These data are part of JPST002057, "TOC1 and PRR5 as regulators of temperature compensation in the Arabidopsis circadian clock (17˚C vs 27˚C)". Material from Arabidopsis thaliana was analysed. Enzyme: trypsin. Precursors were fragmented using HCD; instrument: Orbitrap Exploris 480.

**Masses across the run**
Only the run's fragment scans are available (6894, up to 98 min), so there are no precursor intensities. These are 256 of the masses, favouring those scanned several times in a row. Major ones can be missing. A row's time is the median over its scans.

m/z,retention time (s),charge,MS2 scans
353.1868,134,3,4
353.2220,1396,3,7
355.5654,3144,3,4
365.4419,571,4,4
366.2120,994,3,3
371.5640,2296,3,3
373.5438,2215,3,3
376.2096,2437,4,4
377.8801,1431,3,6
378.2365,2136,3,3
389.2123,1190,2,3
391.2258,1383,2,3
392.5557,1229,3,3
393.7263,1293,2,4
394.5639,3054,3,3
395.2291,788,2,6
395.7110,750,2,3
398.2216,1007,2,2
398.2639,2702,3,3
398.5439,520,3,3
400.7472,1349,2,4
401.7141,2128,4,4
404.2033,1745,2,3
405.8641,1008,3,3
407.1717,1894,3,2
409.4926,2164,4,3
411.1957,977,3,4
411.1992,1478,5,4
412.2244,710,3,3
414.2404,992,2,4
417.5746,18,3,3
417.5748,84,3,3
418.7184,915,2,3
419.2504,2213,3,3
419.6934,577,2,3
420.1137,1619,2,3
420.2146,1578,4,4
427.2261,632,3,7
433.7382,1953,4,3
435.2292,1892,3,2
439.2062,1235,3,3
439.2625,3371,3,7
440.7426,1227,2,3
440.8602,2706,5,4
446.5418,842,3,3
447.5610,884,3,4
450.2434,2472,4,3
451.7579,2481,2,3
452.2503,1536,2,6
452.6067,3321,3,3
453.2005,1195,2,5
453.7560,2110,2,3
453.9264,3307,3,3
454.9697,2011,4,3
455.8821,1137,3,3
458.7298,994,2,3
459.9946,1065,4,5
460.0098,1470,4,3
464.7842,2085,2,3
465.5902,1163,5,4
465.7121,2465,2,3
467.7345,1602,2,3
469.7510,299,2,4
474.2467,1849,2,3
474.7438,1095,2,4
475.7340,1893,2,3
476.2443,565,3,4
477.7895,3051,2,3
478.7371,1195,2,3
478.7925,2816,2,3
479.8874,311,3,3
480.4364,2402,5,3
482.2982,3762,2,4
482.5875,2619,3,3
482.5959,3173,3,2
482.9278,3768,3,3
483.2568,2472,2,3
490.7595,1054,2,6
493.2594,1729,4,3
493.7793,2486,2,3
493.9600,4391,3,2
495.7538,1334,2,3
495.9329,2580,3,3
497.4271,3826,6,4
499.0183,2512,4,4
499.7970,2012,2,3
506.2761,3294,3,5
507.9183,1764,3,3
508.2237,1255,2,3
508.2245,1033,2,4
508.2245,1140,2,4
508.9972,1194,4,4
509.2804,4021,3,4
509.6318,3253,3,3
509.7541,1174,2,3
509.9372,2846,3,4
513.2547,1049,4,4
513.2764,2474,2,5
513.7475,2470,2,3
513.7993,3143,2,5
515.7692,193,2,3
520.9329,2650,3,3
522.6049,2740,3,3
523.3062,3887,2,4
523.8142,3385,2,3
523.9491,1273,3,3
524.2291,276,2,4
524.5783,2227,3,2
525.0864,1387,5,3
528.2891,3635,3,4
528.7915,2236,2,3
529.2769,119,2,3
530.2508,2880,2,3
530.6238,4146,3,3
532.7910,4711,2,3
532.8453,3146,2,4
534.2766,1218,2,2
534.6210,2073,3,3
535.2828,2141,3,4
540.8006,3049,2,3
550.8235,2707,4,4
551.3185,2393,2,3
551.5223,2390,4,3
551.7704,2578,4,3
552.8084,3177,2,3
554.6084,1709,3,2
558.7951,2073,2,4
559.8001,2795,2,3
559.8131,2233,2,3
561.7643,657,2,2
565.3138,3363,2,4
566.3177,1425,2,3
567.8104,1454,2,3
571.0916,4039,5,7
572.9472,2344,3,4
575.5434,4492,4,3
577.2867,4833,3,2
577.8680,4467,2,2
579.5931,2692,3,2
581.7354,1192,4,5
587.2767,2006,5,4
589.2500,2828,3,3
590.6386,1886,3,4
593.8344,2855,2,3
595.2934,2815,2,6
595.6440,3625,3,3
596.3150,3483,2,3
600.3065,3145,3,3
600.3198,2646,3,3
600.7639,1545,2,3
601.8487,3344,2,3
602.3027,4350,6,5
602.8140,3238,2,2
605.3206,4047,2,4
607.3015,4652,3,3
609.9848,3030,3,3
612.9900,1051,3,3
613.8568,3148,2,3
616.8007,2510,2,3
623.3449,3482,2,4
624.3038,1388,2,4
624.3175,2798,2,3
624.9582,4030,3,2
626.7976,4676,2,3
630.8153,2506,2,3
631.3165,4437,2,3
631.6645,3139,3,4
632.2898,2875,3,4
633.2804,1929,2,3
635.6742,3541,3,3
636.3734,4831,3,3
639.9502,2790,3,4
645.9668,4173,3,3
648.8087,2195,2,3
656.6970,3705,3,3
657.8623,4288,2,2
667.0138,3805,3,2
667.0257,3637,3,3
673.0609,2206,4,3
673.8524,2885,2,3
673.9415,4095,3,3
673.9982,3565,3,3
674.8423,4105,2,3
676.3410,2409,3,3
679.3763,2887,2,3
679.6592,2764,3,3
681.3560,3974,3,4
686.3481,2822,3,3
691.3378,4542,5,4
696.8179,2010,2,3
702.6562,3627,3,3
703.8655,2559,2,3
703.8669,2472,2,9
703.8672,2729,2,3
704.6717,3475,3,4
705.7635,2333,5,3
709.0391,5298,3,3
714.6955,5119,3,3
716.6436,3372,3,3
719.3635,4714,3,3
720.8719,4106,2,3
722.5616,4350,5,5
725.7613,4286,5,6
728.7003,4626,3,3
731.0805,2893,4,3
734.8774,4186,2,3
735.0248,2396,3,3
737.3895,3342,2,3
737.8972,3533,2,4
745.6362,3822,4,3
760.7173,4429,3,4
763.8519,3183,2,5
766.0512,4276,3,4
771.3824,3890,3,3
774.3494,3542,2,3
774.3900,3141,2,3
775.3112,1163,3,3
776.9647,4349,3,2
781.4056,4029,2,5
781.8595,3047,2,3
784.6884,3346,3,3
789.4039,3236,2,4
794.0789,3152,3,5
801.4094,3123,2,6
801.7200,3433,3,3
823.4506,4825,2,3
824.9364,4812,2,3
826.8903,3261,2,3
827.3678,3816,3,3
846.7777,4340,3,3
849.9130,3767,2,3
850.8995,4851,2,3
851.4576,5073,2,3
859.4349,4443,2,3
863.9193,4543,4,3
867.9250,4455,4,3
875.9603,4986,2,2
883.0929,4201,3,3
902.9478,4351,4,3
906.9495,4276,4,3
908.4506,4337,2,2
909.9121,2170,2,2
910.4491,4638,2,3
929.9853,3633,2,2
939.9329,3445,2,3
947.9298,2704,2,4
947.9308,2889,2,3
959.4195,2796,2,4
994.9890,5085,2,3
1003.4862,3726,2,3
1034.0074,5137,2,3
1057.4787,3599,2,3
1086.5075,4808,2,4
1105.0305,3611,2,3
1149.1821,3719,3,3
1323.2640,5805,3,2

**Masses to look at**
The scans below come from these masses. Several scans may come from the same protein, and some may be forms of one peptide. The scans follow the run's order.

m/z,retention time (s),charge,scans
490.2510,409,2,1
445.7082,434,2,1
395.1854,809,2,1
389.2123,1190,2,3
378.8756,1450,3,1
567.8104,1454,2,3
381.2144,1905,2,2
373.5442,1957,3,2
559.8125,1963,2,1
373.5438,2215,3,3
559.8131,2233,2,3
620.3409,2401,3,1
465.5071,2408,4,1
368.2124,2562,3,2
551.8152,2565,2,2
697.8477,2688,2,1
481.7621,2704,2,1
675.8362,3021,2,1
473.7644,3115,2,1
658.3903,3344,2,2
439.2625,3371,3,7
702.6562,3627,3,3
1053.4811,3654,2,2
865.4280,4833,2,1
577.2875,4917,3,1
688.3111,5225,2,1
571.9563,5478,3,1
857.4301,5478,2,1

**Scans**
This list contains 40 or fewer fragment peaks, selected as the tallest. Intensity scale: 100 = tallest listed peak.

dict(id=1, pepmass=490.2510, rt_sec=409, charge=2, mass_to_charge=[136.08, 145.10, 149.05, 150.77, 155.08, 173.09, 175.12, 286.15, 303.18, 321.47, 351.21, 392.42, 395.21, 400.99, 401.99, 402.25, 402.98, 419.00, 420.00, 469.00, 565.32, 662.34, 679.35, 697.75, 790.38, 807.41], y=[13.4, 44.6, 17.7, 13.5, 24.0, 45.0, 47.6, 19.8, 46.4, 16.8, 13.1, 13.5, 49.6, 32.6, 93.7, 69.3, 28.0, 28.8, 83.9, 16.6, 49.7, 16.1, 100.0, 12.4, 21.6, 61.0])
Suggested sequence: ATQNYVQR
P(correct): 99%
Peak labels: 679.35 is y(5); 402.25 is y(3); 807.41 is y(6); 565.32 is y(4); 175.12 is y(1); 303.18 is y(2); 173.09 is b(2); 145.10 is a(2); 155.08 is b(2)-H2O; 790.38 is y(6)-NH3; 286.15 is y(2)-NH3; 136.08 is Y immonium

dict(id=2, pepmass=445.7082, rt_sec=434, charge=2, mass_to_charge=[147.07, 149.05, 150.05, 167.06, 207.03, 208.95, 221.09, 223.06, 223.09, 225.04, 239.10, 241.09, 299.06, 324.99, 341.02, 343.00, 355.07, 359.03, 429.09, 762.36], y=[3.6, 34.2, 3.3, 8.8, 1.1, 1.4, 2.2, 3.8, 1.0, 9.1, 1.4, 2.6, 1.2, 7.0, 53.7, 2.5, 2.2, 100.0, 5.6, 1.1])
Suggested sequence: AGGTNWER
P(correct): 60%
Peak labels: 762.36 is y(6)

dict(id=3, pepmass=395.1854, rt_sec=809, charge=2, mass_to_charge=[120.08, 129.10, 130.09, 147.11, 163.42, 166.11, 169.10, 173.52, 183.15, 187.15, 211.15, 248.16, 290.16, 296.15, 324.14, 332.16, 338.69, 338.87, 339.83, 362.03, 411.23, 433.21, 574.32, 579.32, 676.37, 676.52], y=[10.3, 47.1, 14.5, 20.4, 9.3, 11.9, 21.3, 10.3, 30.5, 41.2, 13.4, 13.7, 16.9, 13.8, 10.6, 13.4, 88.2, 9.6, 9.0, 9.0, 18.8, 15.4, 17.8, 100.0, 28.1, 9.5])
Suggested sequence: no confident match

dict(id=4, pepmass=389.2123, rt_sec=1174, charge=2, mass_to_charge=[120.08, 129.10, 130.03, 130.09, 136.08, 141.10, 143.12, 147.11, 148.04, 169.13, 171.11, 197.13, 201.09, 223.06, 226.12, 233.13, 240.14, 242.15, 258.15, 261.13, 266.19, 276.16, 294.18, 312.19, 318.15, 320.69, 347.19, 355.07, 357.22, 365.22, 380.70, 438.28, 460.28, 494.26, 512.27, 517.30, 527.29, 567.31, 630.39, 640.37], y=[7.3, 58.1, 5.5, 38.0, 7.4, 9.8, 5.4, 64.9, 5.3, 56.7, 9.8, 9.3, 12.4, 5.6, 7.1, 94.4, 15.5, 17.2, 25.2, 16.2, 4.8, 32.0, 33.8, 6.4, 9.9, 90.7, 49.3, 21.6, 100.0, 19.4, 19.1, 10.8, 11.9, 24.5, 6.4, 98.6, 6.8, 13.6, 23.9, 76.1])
Suggested sequence: M(+15.99)LGLAEK
P(correct): 99%
Peak labels: 357.22 is parent-CH4SO++; 517.30 is y(5); 233.13 is a(2); 147.11 is y(1); 129.10 is y(1)-H2O; 347.19 is y(3); 130.09 is y(1)-NH3; 276.16 is y(2); 258.15 is y(2)-H2O; 630.39 is y(6); 380.70 is parent-NH3++; 242.15 is GLA internal; 261.13 is b(2); 201.09 is AE internal; 460.28 is y(4); 438.28 is b(5)-CH4SO; 318.15 is b(3); 171.11 is LG internal; 197.13 is b(2)-CH4SO; 143.12 is LG-CO internal

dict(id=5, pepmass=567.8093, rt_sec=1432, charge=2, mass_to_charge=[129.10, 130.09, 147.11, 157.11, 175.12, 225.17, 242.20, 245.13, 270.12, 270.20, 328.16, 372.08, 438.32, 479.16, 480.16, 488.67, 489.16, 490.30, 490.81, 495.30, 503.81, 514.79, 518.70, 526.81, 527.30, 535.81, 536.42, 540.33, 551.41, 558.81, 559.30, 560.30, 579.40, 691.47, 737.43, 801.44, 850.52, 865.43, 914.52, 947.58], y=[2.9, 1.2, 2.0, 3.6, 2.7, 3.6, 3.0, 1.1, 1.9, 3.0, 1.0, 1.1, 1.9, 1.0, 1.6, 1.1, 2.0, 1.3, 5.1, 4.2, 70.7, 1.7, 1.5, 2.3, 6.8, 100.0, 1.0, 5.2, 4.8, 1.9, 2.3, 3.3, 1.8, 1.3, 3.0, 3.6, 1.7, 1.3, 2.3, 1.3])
Suggested sequence: RIPVIM(+15.99)M(+15.99)SR
P(correct): 90%
Peak labels: 535.81 is parent-CH4SO++; 551.41 is a(5); 157.11 is y(1)-H2O; 270.20 is b(2); 242.20 is a(2); 175.12 is y(1); 559.30 is parent-NH3++; 914.52 is y(8)-CH4SO; 558.81 is parent-H2O++; 579.40 is b(5); 865.43 is y(7); 245.13 is y(2)-NH3

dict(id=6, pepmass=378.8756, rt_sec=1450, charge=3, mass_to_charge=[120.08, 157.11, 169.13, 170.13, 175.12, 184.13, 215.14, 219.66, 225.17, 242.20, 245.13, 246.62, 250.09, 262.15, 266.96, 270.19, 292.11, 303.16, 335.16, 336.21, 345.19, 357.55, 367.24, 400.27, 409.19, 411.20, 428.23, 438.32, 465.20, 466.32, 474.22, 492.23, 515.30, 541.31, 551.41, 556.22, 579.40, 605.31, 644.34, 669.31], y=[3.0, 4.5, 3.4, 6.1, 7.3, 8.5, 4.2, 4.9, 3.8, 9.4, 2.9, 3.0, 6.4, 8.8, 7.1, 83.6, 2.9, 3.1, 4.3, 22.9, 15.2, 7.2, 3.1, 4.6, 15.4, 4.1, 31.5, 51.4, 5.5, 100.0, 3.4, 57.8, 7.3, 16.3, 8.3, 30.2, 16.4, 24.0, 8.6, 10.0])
Same neutral mass as scan 5, in a different charge state and at about the same time. The peaks in common include scan 5's b(2), b(5) and y(1).
Suggested sequence: RIPVIM(+15.99)M(+15.99)SR
P(correct): 99%
Peak labels: 466.32 is b(4); 270.19 is b(2); 492.23 is y(4)-CH4SO; 438.32 is a(4); 428.23 is b(7)-H2O++; 556.22 is y(4); 605.31 is y(5)-CH4SO; 579.40 is b(5); 409.19 is y(3); 345.19 is y(3)-CH4SO; 669.31 is y(5); 242.20 is a(2); 262.15 is y(2); 184.13 is b(3)++; 551.41 is a(5); 175.12 is y(1); 357.55 is parent-CH4SO+++; 157.11 is y(1)-H2O; 335.16 is y(5)++; 367.24 is b(3); 303.16 is y(5)-CH4SO++; 245.13 is y(2)-NH3

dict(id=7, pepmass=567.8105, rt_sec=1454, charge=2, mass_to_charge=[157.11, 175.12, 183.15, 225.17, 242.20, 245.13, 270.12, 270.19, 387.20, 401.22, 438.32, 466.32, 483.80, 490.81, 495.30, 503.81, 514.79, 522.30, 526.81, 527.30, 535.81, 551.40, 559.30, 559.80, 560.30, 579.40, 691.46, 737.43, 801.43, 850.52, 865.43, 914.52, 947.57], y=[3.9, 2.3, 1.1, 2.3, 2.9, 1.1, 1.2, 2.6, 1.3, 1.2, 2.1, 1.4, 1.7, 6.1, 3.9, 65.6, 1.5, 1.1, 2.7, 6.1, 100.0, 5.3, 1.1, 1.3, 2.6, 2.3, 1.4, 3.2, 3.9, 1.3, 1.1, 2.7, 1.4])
Same neutral mass as scan 6, at another charge and at about the same time. The peaks in common include scan 6's b(2), b(4), b(5) and y(1).
Suggested sequence: RIPVIM(+15.99)M(+15.99)SR
P(correct): 90%
Peak labels: 535.81 is parent-CH4SO++; 551.40 is a(5); 157.11 is y(1)-H2O; 801.43 is y(7)-CH4SO; 242.20 is a(2); 914.52 is y(8)-CH4SO; 270.19 is b(2); 579.40 is b(5); 175.12 is y(1); 438.32 is a(4); 466.32 is b(4); 559.80 is parent-NH3++ M+1; 559.30 is parent-NH3++; 865.43 is y(7); 245.13 is y(2)-NH3

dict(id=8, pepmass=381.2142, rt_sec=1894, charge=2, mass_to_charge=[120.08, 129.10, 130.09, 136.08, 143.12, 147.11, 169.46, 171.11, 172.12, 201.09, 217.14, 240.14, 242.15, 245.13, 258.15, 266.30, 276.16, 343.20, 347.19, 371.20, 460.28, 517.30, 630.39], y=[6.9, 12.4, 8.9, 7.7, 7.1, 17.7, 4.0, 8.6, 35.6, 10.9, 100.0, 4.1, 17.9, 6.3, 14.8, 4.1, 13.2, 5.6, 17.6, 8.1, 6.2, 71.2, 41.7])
Against scan 4, this peptide measures about 16.00 Da lighter. Recurring here: scan 4's y(1), y(2), y(3), y(4), y(5) and y(6). Shifted by that mass: that scan's b(2) to 245.13.
Suggested sequence: MLGLAEK
P(correct): 99%
Peak labels: 217.14 is a(2); 517.30 is y(5); 630.39 is y(6); 242.15 is GLA internal; 147.11 is y(1); 347.19 is y(3); 258.15 is y(2)-H2O; 276.16 is y(2); 129.10 is y(1)-H2O; 201.09 is AE internal; 130.09 is y(1)-NH3; 171.11 is LG internal; 371.20 is GLAE internal; 143.12 is LG-CO internal; 245.13 is b(2); 460.28 is y(4)

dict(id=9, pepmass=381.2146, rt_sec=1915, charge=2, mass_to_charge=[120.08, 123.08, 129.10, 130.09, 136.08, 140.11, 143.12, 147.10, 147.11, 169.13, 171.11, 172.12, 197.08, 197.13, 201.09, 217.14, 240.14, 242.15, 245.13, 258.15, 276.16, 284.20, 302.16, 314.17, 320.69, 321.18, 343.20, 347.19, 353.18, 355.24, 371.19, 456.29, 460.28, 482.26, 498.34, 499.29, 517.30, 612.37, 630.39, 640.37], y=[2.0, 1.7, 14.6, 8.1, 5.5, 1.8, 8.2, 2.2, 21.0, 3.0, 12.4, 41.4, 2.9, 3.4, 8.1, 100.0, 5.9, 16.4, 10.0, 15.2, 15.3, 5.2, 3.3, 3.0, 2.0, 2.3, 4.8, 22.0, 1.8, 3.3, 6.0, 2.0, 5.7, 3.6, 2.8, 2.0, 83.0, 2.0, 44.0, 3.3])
Same precursor as scan 8 and at about the same time. Recurring here: scan 8's b(2), y(1), y(2), y(3), y(4), y(5) and y(6).
Suggested sequence: MLGLAEK
P(correct): 99%
Peak labels: 217.14 is a(2); 517.30 is y(5); 630.39 is y(6); 347.19 is y(3); 147.11 is y(1); 242.15 is GLA internal; 276.16 is y(2); 258.15 is y(2)-H2O; 129.10 is y(1)-H2O; 171.11 is LG internal; 245.13 is b(2); 143.12 is LG-CO internal; 130.09 is y(1)-NH3; 201.09 is AE internal; 371.19 is GLAE internal; 460.28 is y(4); 284.20 is LGL internal; 355.24 is LGLA internal; 302.16 is b(3); 314.17 is LAE internal; 612.37 is y(6)-H2O; 499.29 is y(5)-H2O

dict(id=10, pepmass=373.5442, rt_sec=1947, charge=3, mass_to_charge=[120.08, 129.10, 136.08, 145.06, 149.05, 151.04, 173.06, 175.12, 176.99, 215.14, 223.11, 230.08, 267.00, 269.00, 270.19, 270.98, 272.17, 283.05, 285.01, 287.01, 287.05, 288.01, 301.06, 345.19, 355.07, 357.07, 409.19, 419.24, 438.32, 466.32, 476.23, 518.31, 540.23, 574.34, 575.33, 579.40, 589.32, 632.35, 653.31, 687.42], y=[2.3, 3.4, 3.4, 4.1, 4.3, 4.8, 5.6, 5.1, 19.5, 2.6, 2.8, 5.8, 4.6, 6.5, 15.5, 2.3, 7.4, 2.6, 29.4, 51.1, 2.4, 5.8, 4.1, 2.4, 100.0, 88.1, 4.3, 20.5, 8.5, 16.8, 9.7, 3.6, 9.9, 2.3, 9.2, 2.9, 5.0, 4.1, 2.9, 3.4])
Against scan 5, this peptide measures about 15.99 Da lighter. Recurring here: scan 5's b(2), b(5) and y(1).
Suggested sequence: RIPVIMM(+15.99)SR
P(correct): 85%
Peak labels: 466.32 is b(4); 270.19 is b(2); 540.23 is y(4); 476.23 is y(4)-CH4SO; 438.32 is a(4); 175.12 is y(1); 589.32 is y(5)-CH4SO; 409.19 is y(3); 579.40 is b(5); 653.31 is y(5); 345.19 is y(3)-CH4SO

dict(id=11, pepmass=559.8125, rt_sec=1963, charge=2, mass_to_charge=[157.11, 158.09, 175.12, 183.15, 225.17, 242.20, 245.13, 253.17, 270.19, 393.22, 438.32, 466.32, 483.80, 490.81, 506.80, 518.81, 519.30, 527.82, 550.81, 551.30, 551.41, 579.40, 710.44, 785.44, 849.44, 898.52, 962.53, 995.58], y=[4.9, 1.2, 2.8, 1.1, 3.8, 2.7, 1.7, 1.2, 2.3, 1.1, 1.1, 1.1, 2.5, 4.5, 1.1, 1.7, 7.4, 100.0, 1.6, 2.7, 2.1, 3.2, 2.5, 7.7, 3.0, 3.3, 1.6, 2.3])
The same neutral mass as scan 10, in a different charge state and at about the same time. The peaks in common include scan 10's b(2), b(4), b(5) and y(1).
Suggested sequence: RIPVIMM(+15.99)SR
P(correct): 90%
Also possible: RIPVIM(+15.99)MSR (confidence 5%)
Peak labels (top candidate): 527.82 is parent-CH4SO++; 785.44 is y(7)-CH4SO; 157.11 is y(1)-H2O; 898.52 is y(8)-CH4SO; 579.40 is b(5); 849.44 is y(7); 175.12 is y(1); 551.30 is parent-NH3++; 242.20 is a(2); 710.44 is b(6); 270.19 is b(2); 551.41 is a(5); 245.13 is y(2)-NH3; 550.81 is parent-H2O++; 962.53 is y(8); 158.09 is y(1)-NH3; 253.17 is b(2)-NH3; 466.32 is b(4); 438.32 is a(4)

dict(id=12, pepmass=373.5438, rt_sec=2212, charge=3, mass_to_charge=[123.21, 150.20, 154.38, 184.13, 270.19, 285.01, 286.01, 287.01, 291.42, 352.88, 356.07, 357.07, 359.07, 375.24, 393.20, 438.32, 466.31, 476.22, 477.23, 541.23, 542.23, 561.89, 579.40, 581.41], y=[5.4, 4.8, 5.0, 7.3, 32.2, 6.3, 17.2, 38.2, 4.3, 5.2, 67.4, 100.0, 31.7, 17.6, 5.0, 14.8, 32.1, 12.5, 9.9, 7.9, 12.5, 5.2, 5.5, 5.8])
Same neutral mass as scan 11, in a different charge state, but 4 min later. A modification may sit on another residue here, which would move the fragments between the two sites. Recurring here: scan 11's b(2), b(4) and b(5).
Suggested sequence: RIPVIM(+15.99)MSR
P(correct): 55%
Also possible: RIPVIMM(+15.99)SR (confidence 45%)
Peak labels (top candidate): 270.19 is b(2); 466.31 is b(4); 438.32 is a(4); 184.13 is b(3)++; 579.40 is b(5)

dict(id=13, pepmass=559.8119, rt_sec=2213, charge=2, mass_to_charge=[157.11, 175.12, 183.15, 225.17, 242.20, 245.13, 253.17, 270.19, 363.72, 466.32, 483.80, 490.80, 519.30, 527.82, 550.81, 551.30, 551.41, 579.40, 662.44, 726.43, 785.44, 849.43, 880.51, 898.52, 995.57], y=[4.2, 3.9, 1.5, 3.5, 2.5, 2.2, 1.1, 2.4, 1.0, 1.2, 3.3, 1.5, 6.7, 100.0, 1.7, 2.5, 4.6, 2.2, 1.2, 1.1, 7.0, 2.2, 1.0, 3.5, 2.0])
The same precursor as scan 11, but 4 min later. A modification may sit on another residue here, which would move the fragments between the two sites. The peaks in common include that scan's b(2), b(4), b(5), y(1) and y(7).
Suggested sequence: RIPVIM(+15.99)MSR
P(correct): 85%
Peak labels: 527.82 is parent-CH4SO++; 785.44 is y(7)-CH4SO; 551.41 is a(5); 157.11 is y(1)-H2O; 175.12 is y(1); 898.52 is y(8)-CH4SO; 551.30 is parent-NH3++; 242.20 is a(2); 270.19 is b(2); 245.13 is y(2)-NH3; 849.43 is y(7); 579.40 is b(5); 550.81 is parent-H2O++; 662.44 is b(6)-CH4SO; 466.32 is b(4); 253.17 is b(2)-NH3; 726.43 is b(6); 880.51 is b(8)-CH4SO; 363.72 is b(6)++

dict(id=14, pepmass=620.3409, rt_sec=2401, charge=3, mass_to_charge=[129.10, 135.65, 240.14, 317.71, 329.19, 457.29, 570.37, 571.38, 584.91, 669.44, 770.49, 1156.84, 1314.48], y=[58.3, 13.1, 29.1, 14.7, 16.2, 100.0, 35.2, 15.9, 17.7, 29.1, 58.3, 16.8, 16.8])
Suggested sequence: EKLEASGC(+57.02)TLTVLPGRK
P(correct): 90%
Peak labels: 457.29 is y(4); 129.10 is y(1)-H2O; 770.49 is y(7); 570.37 is y(5); 240.14 is b(2)-H2O; 669.44 is y(6)

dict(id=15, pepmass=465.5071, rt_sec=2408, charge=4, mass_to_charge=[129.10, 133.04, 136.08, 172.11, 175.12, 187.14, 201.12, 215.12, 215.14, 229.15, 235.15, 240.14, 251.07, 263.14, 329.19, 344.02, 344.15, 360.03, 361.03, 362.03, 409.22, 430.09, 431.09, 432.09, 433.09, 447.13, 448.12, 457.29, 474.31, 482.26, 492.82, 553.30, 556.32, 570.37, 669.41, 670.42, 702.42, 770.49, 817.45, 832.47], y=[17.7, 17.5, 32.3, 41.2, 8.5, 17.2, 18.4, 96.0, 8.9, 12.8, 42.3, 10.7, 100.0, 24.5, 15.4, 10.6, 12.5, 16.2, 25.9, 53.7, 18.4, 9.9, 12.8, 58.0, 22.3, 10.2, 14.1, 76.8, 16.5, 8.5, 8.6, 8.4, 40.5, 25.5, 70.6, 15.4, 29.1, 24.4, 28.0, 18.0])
The same neutral mass as scan 14, in a different charge state and at about the same time. Shared peaks include that scan's y(4), y(5) and y(7).
Suggested sequence: EKLEASGC(+57.02)TLTVLPGRK
P(correct): 90%
Peak labels: 457.29 is y(4); 570.37 is y(5); 770.49 is y(7); 129.10 is y(1)-H2O; 133.04 is C(cam) immonium; 229.15 is y(4)++; 240.14 is b(2)-H2O; 492.82 is y(9)++; 482.26 is b(4)-H2O; 553.30 is b(5)-H2O

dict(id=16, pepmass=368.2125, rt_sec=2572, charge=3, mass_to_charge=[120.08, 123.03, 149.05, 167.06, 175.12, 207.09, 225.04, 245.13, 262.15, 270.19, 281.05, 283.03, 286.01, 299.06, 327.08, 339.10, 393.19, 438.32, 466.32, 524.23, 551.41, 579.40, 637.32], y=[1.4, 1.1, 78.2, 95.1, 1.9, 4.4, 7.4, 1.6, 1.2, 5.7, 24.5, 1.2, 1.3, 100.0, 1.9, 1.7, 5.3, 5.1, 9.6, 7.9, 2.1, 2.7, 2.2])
Relative to scan 13, this peptide measures about 15.99 Da lighter. Shared peaks include that scan's b(2), b(4), b(5) and y(1).
Suggested sequence: RIPVIMMSR
P(correct): 90%
Peak labels: 466.32 is b(4); 524.23 is y(4); 270.19 is b(2); 393.19 is y(3); 438.32 is a(4); 579.40 is b(5); 637.32 is y(5); 551.41 is a(5); 175.12 is y(1); 245.13 is y(2)-NH3; 262.15 is y(2)

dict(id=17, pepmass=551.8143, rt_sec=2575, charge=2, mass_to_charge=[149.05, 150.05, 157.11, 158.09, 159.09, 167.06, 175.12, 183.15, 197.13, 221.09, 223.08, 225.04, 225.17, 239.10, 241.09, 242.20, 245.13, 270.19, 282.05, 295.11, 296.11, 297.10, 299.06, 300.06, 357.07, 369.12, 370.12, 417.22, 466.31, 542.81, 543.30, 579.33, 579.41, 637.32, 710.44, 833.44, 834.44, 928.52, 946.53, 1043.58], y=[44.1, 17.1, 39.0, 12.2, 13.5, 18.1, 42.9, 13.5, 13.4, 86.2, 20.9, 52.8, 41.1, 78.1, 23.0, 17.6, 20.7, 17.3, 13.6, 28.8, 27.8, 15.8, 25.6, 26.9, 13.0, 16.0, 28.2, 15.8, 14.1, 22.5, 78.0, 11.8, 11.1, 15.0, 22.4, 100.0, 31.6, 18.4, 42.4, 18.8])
The same neutral mass as scan 16, at another charge and at about the same time. Shared peaks include that scan's b(2), b(4), y(1) and y(5).
Suggested sequence: RIPVIMMSR
P(correct): 99%
Peak labels: 833.44 is y(7); 543.30 is parent-NH3++; 175.12 is y(1); 946.53 is y(8); 157.11 is y(1)-H2O; 542.81 is parent-H2O++; 710.44 is b(6); 245.13 is y(2)-NH3; 928.52 is b(8); 242.20 is a(2); 270.19 is b(2); 417.22 is y(7)++; 637.32 is y(5); 466.31 is b(4); 158.09 is y(1)-NH3

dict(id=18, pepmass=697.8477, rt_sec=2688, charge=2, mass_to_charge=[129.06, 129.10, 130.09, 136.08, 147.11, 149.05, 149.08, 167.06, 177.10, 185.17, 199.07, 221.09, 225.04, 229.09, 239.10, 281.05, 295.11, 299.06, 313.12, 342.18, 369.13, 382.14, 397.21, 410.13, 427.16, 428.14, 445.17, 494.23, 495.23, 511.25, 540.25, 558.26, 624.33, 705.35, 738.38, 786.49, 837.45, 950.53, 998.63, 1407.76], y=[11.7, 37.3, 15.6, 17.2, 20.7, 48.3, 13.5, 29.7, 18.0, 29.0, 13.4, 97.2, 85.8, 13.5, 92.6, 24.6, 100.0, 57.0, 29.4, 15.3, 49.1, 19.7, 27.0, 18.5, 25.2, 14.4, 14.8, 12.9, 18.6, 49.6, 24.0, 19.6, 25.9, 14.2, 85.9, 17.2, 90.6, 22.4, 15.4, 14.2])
Suggested sequence: ESNNLVNINSYK
P(correct): 99%
Peak labels: 837.45 is y(7); 738.38 is y(6); 511.25 is y(4); 129.10 is y(1)-H2O; 313.12 is b(3)-H2O; 397.21 is y(3); 624.33 is y(5); 427.16 is b(4)-H2O; 540.25 is b(5)-H2O; 950.53 is y(8); 147.11 is y(1); 558.26 is b(5); 136.08 is Y immonium; 130.09 is y(1)-NH3; 342.18 is NNL internal; 445.17 is b(4); 428.14 is b(4)-NH3; 199.07 is b(2)-H2O; 494.23 is y(4)-NH3

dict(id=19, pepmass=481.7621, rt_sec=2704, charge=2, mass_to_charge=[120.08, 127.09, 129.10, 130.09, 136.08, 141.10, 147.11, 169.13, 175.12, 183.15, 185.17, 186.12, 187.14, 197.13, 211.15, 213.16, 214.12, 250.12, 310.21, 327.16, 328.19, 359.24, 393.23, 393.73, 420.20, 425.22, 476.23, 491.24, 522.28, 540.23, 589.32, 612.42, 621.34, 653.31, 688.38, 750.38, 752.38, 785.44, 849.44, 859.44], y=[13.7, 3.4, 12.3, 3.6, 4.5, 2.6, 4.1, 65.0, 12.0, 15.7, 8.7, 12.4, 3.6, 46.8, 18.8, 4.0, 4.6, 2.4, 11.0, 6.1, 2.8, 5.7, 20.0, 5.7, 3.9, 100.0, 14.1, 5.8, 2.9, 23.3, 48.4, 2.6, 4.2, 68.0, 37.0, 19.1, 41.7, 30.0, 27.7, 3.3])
Relative to scan 13, this peptide measures about 156.10 Da lighter. Shared peaks include scan 13's y(1) and y(7). Moved by the same mass: that scan's b(4) to 310.21 (b(3) here).
Suggested sequence: IPVIM(+15.99)MSR
P(correct): 55%
Also possible: IPVIMM(+15.99)SR (confidence 40%)
Peak labels (top candidate): 425.22 is y(7)++; 653.31 is y(5); 169.13 is PV-CO internal; 589.32 is y(5)-CH4SO; 197.13 is PV internal; 752.38 is y(6); 688.38 is y(6)-CH4SO; 785.44 is y(7)-CH4SO; 849.44 is y(7); 540.23 is y(4); 211.15 is b(2); 183.15 is a(2); 476.23 is y(4)-CH4SO; 175.12 is y(1); 310.21 is b(3); 185.17 is VI-CO internal; 327.16 is y(5)++; 491.24 is VIM(+15.99)M internal; 213.16 is VI internal

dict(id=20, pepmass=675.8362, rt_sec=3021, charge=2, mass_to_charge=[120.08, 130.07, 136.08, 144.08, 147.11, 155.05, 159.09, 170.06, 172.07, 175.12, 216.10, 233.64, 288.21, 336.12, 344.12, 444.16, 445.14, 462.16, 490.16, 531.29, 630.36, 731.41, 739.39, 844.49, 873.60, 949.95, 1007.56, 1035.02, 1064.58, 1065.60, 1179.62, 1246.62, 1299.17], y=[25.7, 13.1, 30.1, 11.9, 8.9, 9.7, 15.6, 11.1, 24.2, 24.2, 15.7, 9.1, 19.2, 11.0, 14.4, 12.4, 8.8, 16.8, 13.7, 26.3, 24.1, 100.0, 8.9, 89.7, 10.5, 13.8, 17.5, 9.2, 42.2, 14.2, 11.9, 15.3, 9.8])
Suggested sequence: NGDGYITVNELR
P(correct): 99%
Peak labels: 731.41 is y(6); 844.49 is y(7); 1064.58 is y(9); 136.08 is Y immonium; 531.29 is y(4); 172.07 is b(2); 175.12 is y(1); 630.36 is y(5); 288.21 is y(2); 1007.56 is y(8); 344.12 is b(4); 490.16 is b(5)-NH3; 144.08 is a(2); 1179.62 is y(10); 336.12 is DGY internal; 155.05 is b(2)-NH3

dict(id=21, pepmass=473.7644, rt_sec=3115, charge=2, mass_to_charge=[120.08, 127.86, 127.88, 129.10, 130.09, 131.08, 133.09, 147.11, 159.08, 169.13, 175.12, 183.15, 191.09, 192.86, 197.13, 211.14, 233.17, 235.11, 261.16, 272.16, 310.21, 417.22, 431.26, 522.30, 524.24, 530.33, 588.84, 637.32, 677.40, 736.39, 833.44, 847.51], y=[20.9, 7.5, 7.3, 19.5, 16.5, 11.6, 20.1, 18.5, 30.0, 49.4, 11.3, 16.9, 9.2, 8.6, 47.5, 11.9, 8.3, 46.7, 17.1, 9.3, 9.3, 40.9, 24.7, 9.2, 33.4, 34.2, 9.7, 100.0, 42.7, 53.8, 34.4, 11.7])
Relative to scan 17, this peptide measures about 156.10 Da lighter. Shared peaks include that scan's y(1), y(5), y(7) and y(7)++. Shifted by that mass: that scan's b(4) to 310.21 (b(3) here).
Suggested sequence: IPVIMMSR
P(correct): 99%
Peak labels: 637.32 is y(5); 736.39 is y(6); 417.22 is y(7)++; 833.44 is y(7); 524.24 is y(4); 183.15 is a(2); 211.14 is b(2); 175.12 is y(1); 310.21 is b(3)

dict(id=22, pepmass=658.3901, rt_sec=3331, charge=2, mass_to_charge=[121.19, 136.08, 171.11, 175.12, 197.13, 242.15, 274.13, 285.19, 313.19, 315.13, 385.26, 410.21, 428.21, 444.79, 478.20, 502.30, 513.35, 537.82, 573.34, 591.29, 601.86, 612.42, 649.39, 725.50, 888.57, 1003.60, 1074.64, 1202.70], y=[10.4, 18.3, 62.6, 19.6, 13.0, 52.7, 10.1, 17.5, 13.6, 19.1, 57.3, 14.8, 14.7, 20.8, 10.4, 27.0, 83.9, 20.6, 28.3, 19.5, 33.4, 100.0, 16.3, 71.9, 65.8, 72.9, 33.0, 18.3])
Suggested sequence: LGAADYLVKPLR
P(correct): 99%
Peak labels: 612.42 is y(5); 513.35 is y(4); 1003.60 is y(8); 725.50 is y(6); 888.57 is y(7); 171.11 is b(2); 385.26 is y(3); 242.15 is b(3); 601.86 is y(11)++; 1074.64 is y(9); 573.34 is y(10)++; 502.30 is y(8)++; 444.79 is y(7)++; 537.82 is y(9)++; 175.12 is y(1); 591.29 is b(6); 315.13 is GAAD internal; 136.08 is Y immonium; 1202.70 is y(11); 285.19 is a(4); 649.39 is parent-H2O++; 410.21 is b(5)-H2O; 428.21 is b(5); 313.19 is b(4)

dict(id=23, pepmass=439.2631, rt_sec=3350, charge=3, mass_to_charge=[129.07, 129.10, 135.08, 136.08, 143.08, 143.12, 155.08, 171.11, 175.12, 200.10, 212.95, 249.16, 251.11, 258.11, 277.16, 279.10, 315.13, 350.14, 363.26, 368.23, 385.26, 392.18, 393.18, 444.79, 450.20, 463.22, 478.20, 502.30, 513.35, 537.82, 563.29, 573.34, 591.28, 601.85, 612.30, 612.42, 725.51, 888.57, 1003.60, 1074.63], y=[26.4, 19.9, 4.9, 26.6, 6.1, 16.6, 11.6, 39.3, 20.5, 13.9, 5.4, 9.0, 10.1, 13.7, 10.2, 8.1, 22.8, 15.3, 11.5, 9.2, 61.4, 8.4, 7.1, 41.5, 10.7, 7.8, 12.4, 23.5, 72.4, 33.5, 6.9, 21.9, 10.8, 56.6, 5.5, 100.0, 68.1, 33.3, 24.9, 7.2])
Same neutral mass as scan 22, at another charge and at about the same time. The peaks in common include scan 22's y(7), y(7)++, y(8), y(8)++, y(9), y(9)++, y(10)++ and y(11)++.
Suggested sequence: LGAADYLVKPLR
P(correct): 99%
Peak labels: 612.42 is y(5); 513.35 is y(4); 725.51 is y(6); 385.26 is y(3); 601.85 is y(11)++; 444.79 is y(7)++; 171.11 is b(2); 537.82 is y(9)++; 888.57 is y(7); 136.08 is Y immonium; 129.07 is GA internal; 1003.60 is y(8); 502.30 is y(8)++; 315.13 is GAAD internal; 573.34 is y(10)++; 175.12 is y(1); 143.12 is a(2); 350.14 is ADY internal; 200.10 is GAA internal; 258.11 is AAD internal; 363.26 is y(6)++; 591.28 is b(6); 277.16 is YL internal; 251.11 is DY-CO internal; 368.23 is y(3)-NH3; 249.16 is YL-CO internal; 392.18 is DYL internal; 279.10 is DY internal; 463.22 is ADYL internal; 1074.63 is y(9); 563.29 is a(6); 143.08 is AA internal

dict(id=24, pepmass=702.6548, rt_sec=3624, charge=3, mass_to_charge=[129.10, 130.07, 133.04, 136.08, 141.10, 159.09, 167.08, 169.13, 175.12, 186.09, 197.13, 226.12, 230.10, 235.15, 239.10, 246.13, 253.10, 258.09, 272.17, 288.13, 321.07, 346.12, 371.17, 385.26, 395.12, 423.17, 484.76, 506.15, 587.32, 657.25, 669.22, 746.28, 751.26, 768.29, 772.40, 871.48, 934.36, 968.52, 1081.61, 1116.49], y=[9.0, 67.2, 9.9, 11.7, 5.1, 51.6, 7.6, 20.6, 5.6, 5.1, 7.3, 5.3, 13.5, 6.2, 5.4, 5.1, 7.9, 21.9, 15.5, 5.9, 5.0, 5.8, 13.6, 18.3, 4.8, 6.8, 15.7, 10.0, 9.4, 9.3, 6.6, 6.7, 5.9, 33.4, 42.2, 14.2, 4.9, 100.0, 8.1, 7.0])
Suggested sequence: VYC(+57.02)C(+57.02)GQPC(+57.02)LPVGQSDLPR
P(correct): 80%
Also possible: VYC(+57.02)C(+57.02)GQPC(+57.02)LPVGQSDIPR (confidence 20%)
Peak labels (top candidate): 968.52 is y(9); 772.40 is y(7); 768.29 is b(6); 258.09 is PC(+57.02) internal; 169.13 is PV-CO internal; 385.26 is y(3); 484.76 is y(9)++; 272.17 is y(2); 230.10 is PC(+57.02)-CO internal; 136.08 is Y immonium; 506.15 is C(+57.02)C(+57.02)GQ internal; 133.04 is C(cam) immonium; 587.32 is y(5); 1081.61 is y(10); 197.13 is PV internal; 423.17 is b(3); 235.15 is a(2); 751.26 is b(6)-NH3; 346.12 is C(+57.02)GQ internal; 175.12 is y(1); 226.12 is QP internal; 186.09 is GQ internal; 321.07 is C(+57.02)C(+57.02) internal

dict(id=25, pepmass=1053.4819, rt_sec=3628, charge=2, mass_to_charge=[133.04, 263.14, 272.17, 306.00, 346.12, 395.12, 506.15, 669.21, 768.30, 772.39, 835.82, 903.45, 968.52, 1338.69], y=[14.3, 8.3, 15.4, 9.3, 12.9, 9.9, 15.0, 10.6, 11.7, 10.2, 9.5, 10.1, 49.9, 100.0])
Suggested sequence: VYC(+57.02)C(+57.02)GQPC(+57.02)LPVGQSDLPR
P(correct): 70%
Also possible: VYC(+57.02)C(+57.02)GQPC(+57.02)LPVGQSDIPR (confidence 15%)
Peak labels (top candidate): 1338.69 is y(12); 968.52 is y(9); 272.17 is y(2); 506.15 is C(+57.02)C(+57.02)GQ internal; 133.04 is C(cam) immonium; 772.39 is y(7); 263.14 is b(2)

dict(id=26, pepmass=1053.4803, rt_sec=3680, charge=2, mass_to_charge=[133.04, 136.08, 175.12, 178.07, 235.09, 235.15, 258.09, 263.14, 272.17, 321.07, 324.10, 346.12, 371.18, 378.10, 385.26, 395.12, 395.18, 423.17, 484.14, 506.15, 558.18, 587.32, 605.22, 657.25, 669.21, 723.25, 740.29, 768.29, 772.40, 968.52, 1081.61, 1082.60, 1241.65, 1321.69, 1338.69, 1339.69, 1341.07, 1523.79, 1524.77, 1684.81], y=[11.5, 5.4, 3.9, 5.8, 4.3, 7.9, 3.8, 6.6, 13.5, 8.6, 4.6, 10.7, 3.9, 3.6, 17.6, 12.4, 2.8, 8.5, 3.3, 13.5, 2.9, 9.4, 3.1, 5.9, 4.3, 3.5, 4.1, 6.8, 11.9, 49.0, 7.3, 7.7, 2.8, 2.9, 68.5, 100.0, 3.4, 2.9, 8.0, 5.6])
Suggested sequence: VYC(+57.02)C(+57.02)GQPC(+57.02)LPVGQSDLPR
P(correct): 80%
Also possible: VYC(+57.02)C(+57.02)GQPC(+57.02)LPVGQSDIPR (confidence 20%)
Peak labels (top candidate): 1339.69 is y(12) M+1; 1338.69 is y(12); 968.52 is y(9); 385.26 is y(3); 506.15 is C(+57.02)C(+57.02)GQ internal; 272.17 is y(2); 772.40 is y(7); 133.04 is C(cam) immonium; 346.12 is C(+57.02)GQ internal; 587.32 is y(5); 321.07 is C(+57.02)C(+57.02) internal; 423.17 is b(3); 235.15 is a(2); 1082.60 is y(10) M+1; 1081.61 is y(10); 768.29 is b(6); 263.14 is b(2); 136.08 is Y immonium; 324.10 is YC(+57.02) internal; 740.29 is a(6); 175.12 is y(1); 371.18 is PC(+57.02)L internal; 258.09 is PC(+57.02) internal; 378.10 is C(+57.02)C(+57.02)G internal; 484.14 is YC(+57.02)C(+57.02) internal; 1523.79 is y(14); 1241.65 is y(11); 395.18 is a(3)

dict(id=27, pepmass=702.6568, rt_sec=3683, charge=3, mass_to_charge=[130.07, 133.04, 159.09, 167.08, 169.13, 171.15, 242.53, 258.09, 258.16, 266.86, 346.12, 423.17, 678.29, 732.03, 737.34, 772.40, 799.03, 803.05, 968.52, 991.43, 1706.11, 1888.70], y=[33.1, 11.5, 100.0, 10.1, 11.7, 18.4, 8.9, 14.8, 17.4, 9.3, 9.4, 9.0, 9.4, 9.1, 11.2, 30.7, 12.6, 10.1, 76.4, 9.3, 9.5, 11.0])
Suggested sequence: VYC(+57.02)C(+57.02)GQPC(+57.02)LPVGQSDLPR
P(correct): 50%
Also possible: VYC(+57.02)C(+57.02)GQPC(+57.02)LPVGQSDIPR (confidence 10%)
Peak labels (top candidate): 968.52 is y(9); 772.40 is y(7); 133.04 is C(cam) immonium; 423.17 is b(3)

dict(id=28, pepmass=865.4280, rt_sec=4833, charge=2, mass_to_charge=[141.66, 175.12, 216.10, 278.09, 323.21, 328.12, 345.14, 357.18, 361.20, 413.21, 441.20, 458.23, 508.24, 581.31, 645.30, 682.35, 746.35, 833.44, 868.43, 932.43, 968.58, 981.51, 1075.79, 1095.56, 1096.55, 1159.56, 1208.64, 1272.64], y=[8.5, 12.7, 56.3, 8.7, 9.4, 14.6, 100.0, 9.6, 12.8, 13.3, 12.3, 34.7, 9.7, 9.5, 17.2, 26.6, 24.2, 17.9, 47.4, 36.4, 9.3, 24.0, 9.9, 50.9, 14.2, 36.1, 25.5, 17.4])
Suggested sequence: TNELLNLWTHM(+15.99)WR
P(correct): 99%
Peak labels: 345.14 is b(3); 216.10 is b(2); 1095.56 is y(8)-CH4SO; 868.43 is y(6)-CH4SO; 932.43 is y(6); 1159.56 is y(8); 458.23 is b(4); 682.35 is y(5)-CH4SO; 1208.64 is y(9)-CH4SO; 746.35 is y(5); 981.51 is y(7)-CH4SO; 833.44 is parent-CH4SO++; 1272.64 is y(9); 645.30 is y(4); 328.12 is b(3)-NH3; 361.20 is y(2); 175.12 is y(1); 441.20 is b(4)-NH3; 508.24 is y(3); 357.18 is NEL internal

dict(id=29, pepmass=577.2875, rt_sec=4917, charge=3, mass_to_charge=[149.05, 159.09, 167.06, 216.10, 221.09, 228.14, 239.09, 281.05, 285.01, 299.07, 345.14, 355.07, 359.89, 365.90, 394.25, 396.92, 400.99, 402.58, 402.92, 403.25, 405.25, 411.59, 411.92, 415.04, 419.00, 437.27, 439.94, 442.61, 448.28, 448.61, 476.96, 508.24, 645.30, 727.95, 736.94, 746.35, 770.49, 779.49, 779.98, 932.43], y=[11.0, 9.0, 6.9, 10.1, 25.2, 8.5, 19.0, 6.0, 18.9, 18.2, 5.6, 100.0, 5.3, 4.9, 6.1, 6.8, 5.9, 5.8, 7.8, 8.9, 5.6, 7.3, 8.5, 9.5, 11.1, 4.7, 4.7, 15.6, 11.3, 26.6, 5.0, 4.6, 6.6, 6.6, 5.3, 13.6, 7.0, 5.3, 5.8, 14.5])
Same neutral mass as scan 28, in a different charge state. The peaks in common include that scan's b(2), b(3), y(3), y(4), y(5) and y(6).
Suggested sequence: TNELLNLWTHM(+15.99)WR
P(correct): 90%
Peak labels: 932.43 is y(6); 746.35 is y(5); 216.10 is b(2); 159.09 is W immonium; 645.30 is y(4); 345.14 is b(3); 508.24 is y(3)

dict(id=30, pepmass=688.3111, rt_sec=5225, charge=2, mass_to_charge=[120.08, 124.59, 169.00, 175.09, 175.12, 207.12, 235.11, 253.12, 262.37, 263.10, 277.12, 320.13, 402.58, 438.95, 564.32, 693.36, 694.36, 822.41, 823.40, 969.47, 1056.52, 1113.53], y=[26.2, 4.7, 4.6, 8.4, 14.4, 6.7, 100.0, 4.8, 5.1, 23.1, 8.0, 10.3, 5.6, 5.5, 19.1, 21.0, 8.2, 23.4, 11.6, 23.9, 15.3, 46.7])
Suggested sequence: DFGSFEEFLER
P(correct): 99%
Peak labels: 235.11 is a(2); 1113.53 is y(9); 120.08 is F immonium; 969.47 is y(7); 822.41 is y(6); 263.10 is b(2); 693.36 is y(5); 564.32 is y(4); 175.12 is y(1); 320.13 is b(3); 277.12 is FE internal

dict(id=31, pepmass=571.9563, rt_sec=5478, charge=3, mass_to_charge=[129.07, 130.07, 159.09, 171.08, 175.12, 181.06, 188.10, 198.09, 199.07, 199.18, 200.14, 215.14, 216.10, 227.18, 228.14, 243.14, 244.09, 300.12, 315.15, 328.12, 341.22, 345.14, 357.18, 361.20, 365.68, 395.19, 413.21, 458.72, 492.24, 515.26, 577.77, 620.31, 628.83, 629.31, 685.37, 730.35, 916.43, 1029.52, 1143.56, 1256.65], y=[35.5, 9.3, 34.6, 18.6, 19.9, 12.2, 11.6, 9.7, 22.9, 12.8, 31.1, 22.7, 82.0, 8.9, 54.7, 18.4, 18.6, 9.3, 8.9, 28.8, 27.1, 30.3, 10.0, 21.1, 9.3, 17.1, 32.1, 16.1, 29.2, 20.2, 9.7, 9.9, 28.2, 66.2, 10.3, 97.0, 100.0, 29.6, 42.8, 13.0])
Compared with scan 29, the neutral mass is about 15.99 Da lighter. Shared peaks include that scan's b(2) and b(3). Shifted by that mass: that scan's y(3) to 492.24, y(4) to 629.31, y(5) to 730.35, y(6) to 916.43.
Suggested sequence: TNELLNLWTHMWR
P(correct): 99%
Peak labels: 916.43 is y(6); 730.35 is y(5); 216.10 is b(2); 629.31 is y(4); 228.14 is LN internal; 1143.56 is y(8); 159.09 is W immonium; 200.14 is LN-CO internal; 345.14 is b(3); 1029.52 is y(7); 492.24 is y(3); 328.12 is b(3)-NH3; 628.83 is y(9)++; 341.22 is LLN internal; 199.07 is b(2)-NH3; 215.14 is EL-CO internal; 361.20 is y(2); 515.26 is y(7)++; 175.12 is y(1); 244.09 is NE internal; 243.14 is EL internal; 458.72 is y(6)++; 1256.65 is y(9); 199.18 is LL-CO internal; 188.10 is a(2); 685.37 is y(10)++; 357.18 is NEL internal; 620.31 is y(9)-NH3++; 198.09 is b(2)-H2O; 365.68 is y(5)++; 315.15 is y(4)++; 227.18 is LL internal

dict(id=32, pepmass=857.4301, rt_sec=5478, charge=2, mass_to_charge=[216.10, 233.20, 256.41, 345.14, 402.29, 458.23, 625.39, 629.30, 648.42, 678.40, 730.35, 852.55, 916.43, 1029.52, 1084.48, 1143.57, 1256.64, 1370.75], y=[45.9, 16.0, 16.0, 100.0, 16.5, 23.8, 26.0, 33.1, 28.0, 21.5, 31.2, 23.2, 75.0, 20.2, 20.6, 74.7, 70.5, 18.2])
The same neutral mass as scan 31, in a different charge state and at about the same time. Shared peaks include scan 31's b(2), b(3), y(4), y(5), y(6), y(7), y(8) and y(9).
Suggested sequence: TNELLNLWTHMWR
P(correct): 99%
Peak labels: 345.14 is b(3); 916.43 is y(6); 1143.57 is y(8); 1256.64 is y(9); 216.10 is b(2); 629.30 is y(4); 730.35 is y(5); 458.23 is b(4); 1029.52 is y(7)

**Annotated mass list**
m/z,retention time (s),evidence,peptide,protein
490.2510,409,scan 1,ATQNYVQR,CKB1
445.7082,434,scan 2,AGGTNWER (uncertain),"CML12, if the peptide is right"
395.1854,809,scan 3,unassigned,-
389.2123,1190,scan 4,M(+15.99)LGLAEK,APRR1
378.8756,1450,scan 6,RIPVIM(+15.99)M(+15.99)SR,APRR1
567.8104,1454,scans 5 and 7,RIPVIM(+15.99)M(+15.99)SR,APRR1
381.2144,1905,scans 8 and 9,MLGLAEK,APRR1
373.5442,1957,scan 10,RIPVIMM(+15.99)SR,APRR1
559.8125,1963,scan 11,RIPVIMM(+15.99)SR (site uncertain),APRR1
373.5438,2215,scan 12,RIPVIM(+15.99)MSR (site uncertain),APRR1
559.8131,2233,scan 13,RIPVIM(+15.99)MSR,APRR1
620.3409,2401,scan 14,EKLEASGC(+57.02)TLTVLPGRK,RPL15
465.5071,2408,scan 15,EKLEASGC(+57.02)TLTVLPGRK,RPL15
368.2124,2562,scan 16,RIPVIMMSR,APRR1
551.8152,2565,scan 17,RIPVIMMSR,APRR1
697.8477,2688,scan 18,ESNNLVNINSYK,RPL28C
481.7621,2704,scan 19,IPVIM(+15.99)MSR (site uncertain),APRR1
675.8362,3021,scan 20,NGDGYITVNELR,CML12
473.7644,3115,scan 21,IPVIMMSR,APRR1
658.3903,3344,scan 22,LGAADYLVKPLR,APRR1
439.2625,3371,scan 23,LGAADYLVKPLR,APRR1
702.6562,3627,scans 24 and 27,VYC(+57.02)C(+57.02)GQPC(+57.02)LPVGQSDLPR (I or L uncertain),CKB1 (or a close relative)
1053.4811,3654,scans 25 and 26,VYC(+57.02)C(+57.02)GQPC(+57.02)LPVGQSDLPR (I or L uncertain),CKB1 (or a close relative)
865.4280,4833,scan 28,TNELLNLWTHM(+15.99)WR,APRR1
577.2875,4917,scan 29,TNELLNLWTHM(+15.99)WR,APRR1
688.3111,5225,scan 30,DFGSFEEFLER,FSD2
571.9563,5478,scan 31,TNELLNLWTHMWR,APRR1
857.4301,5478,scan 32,TNELLNLWTHMWR,APRR1

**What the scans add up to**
- Scans 1, 24, 25 and 26: 2 peptides of Casein kinase II subunit beta-1 (CKB1, P40228). These scans cover residues 204-221 and 271-278 of its 287 residues. 1 of the peptides could also come from a close relative. Scan 27 may belong here too.
- Scans 4, 5, 6, 7, 8, 9, 10, 11, 12, 13, 16, 17, 19, 21, 22, 23, 28, 29, 31 and 32: 5 peptides of Two-component response regulator-like APRR1 (APRR1, Q9LKL2). These scans cover residues 94-102, 115-139 and 143-149 of its 618 residues.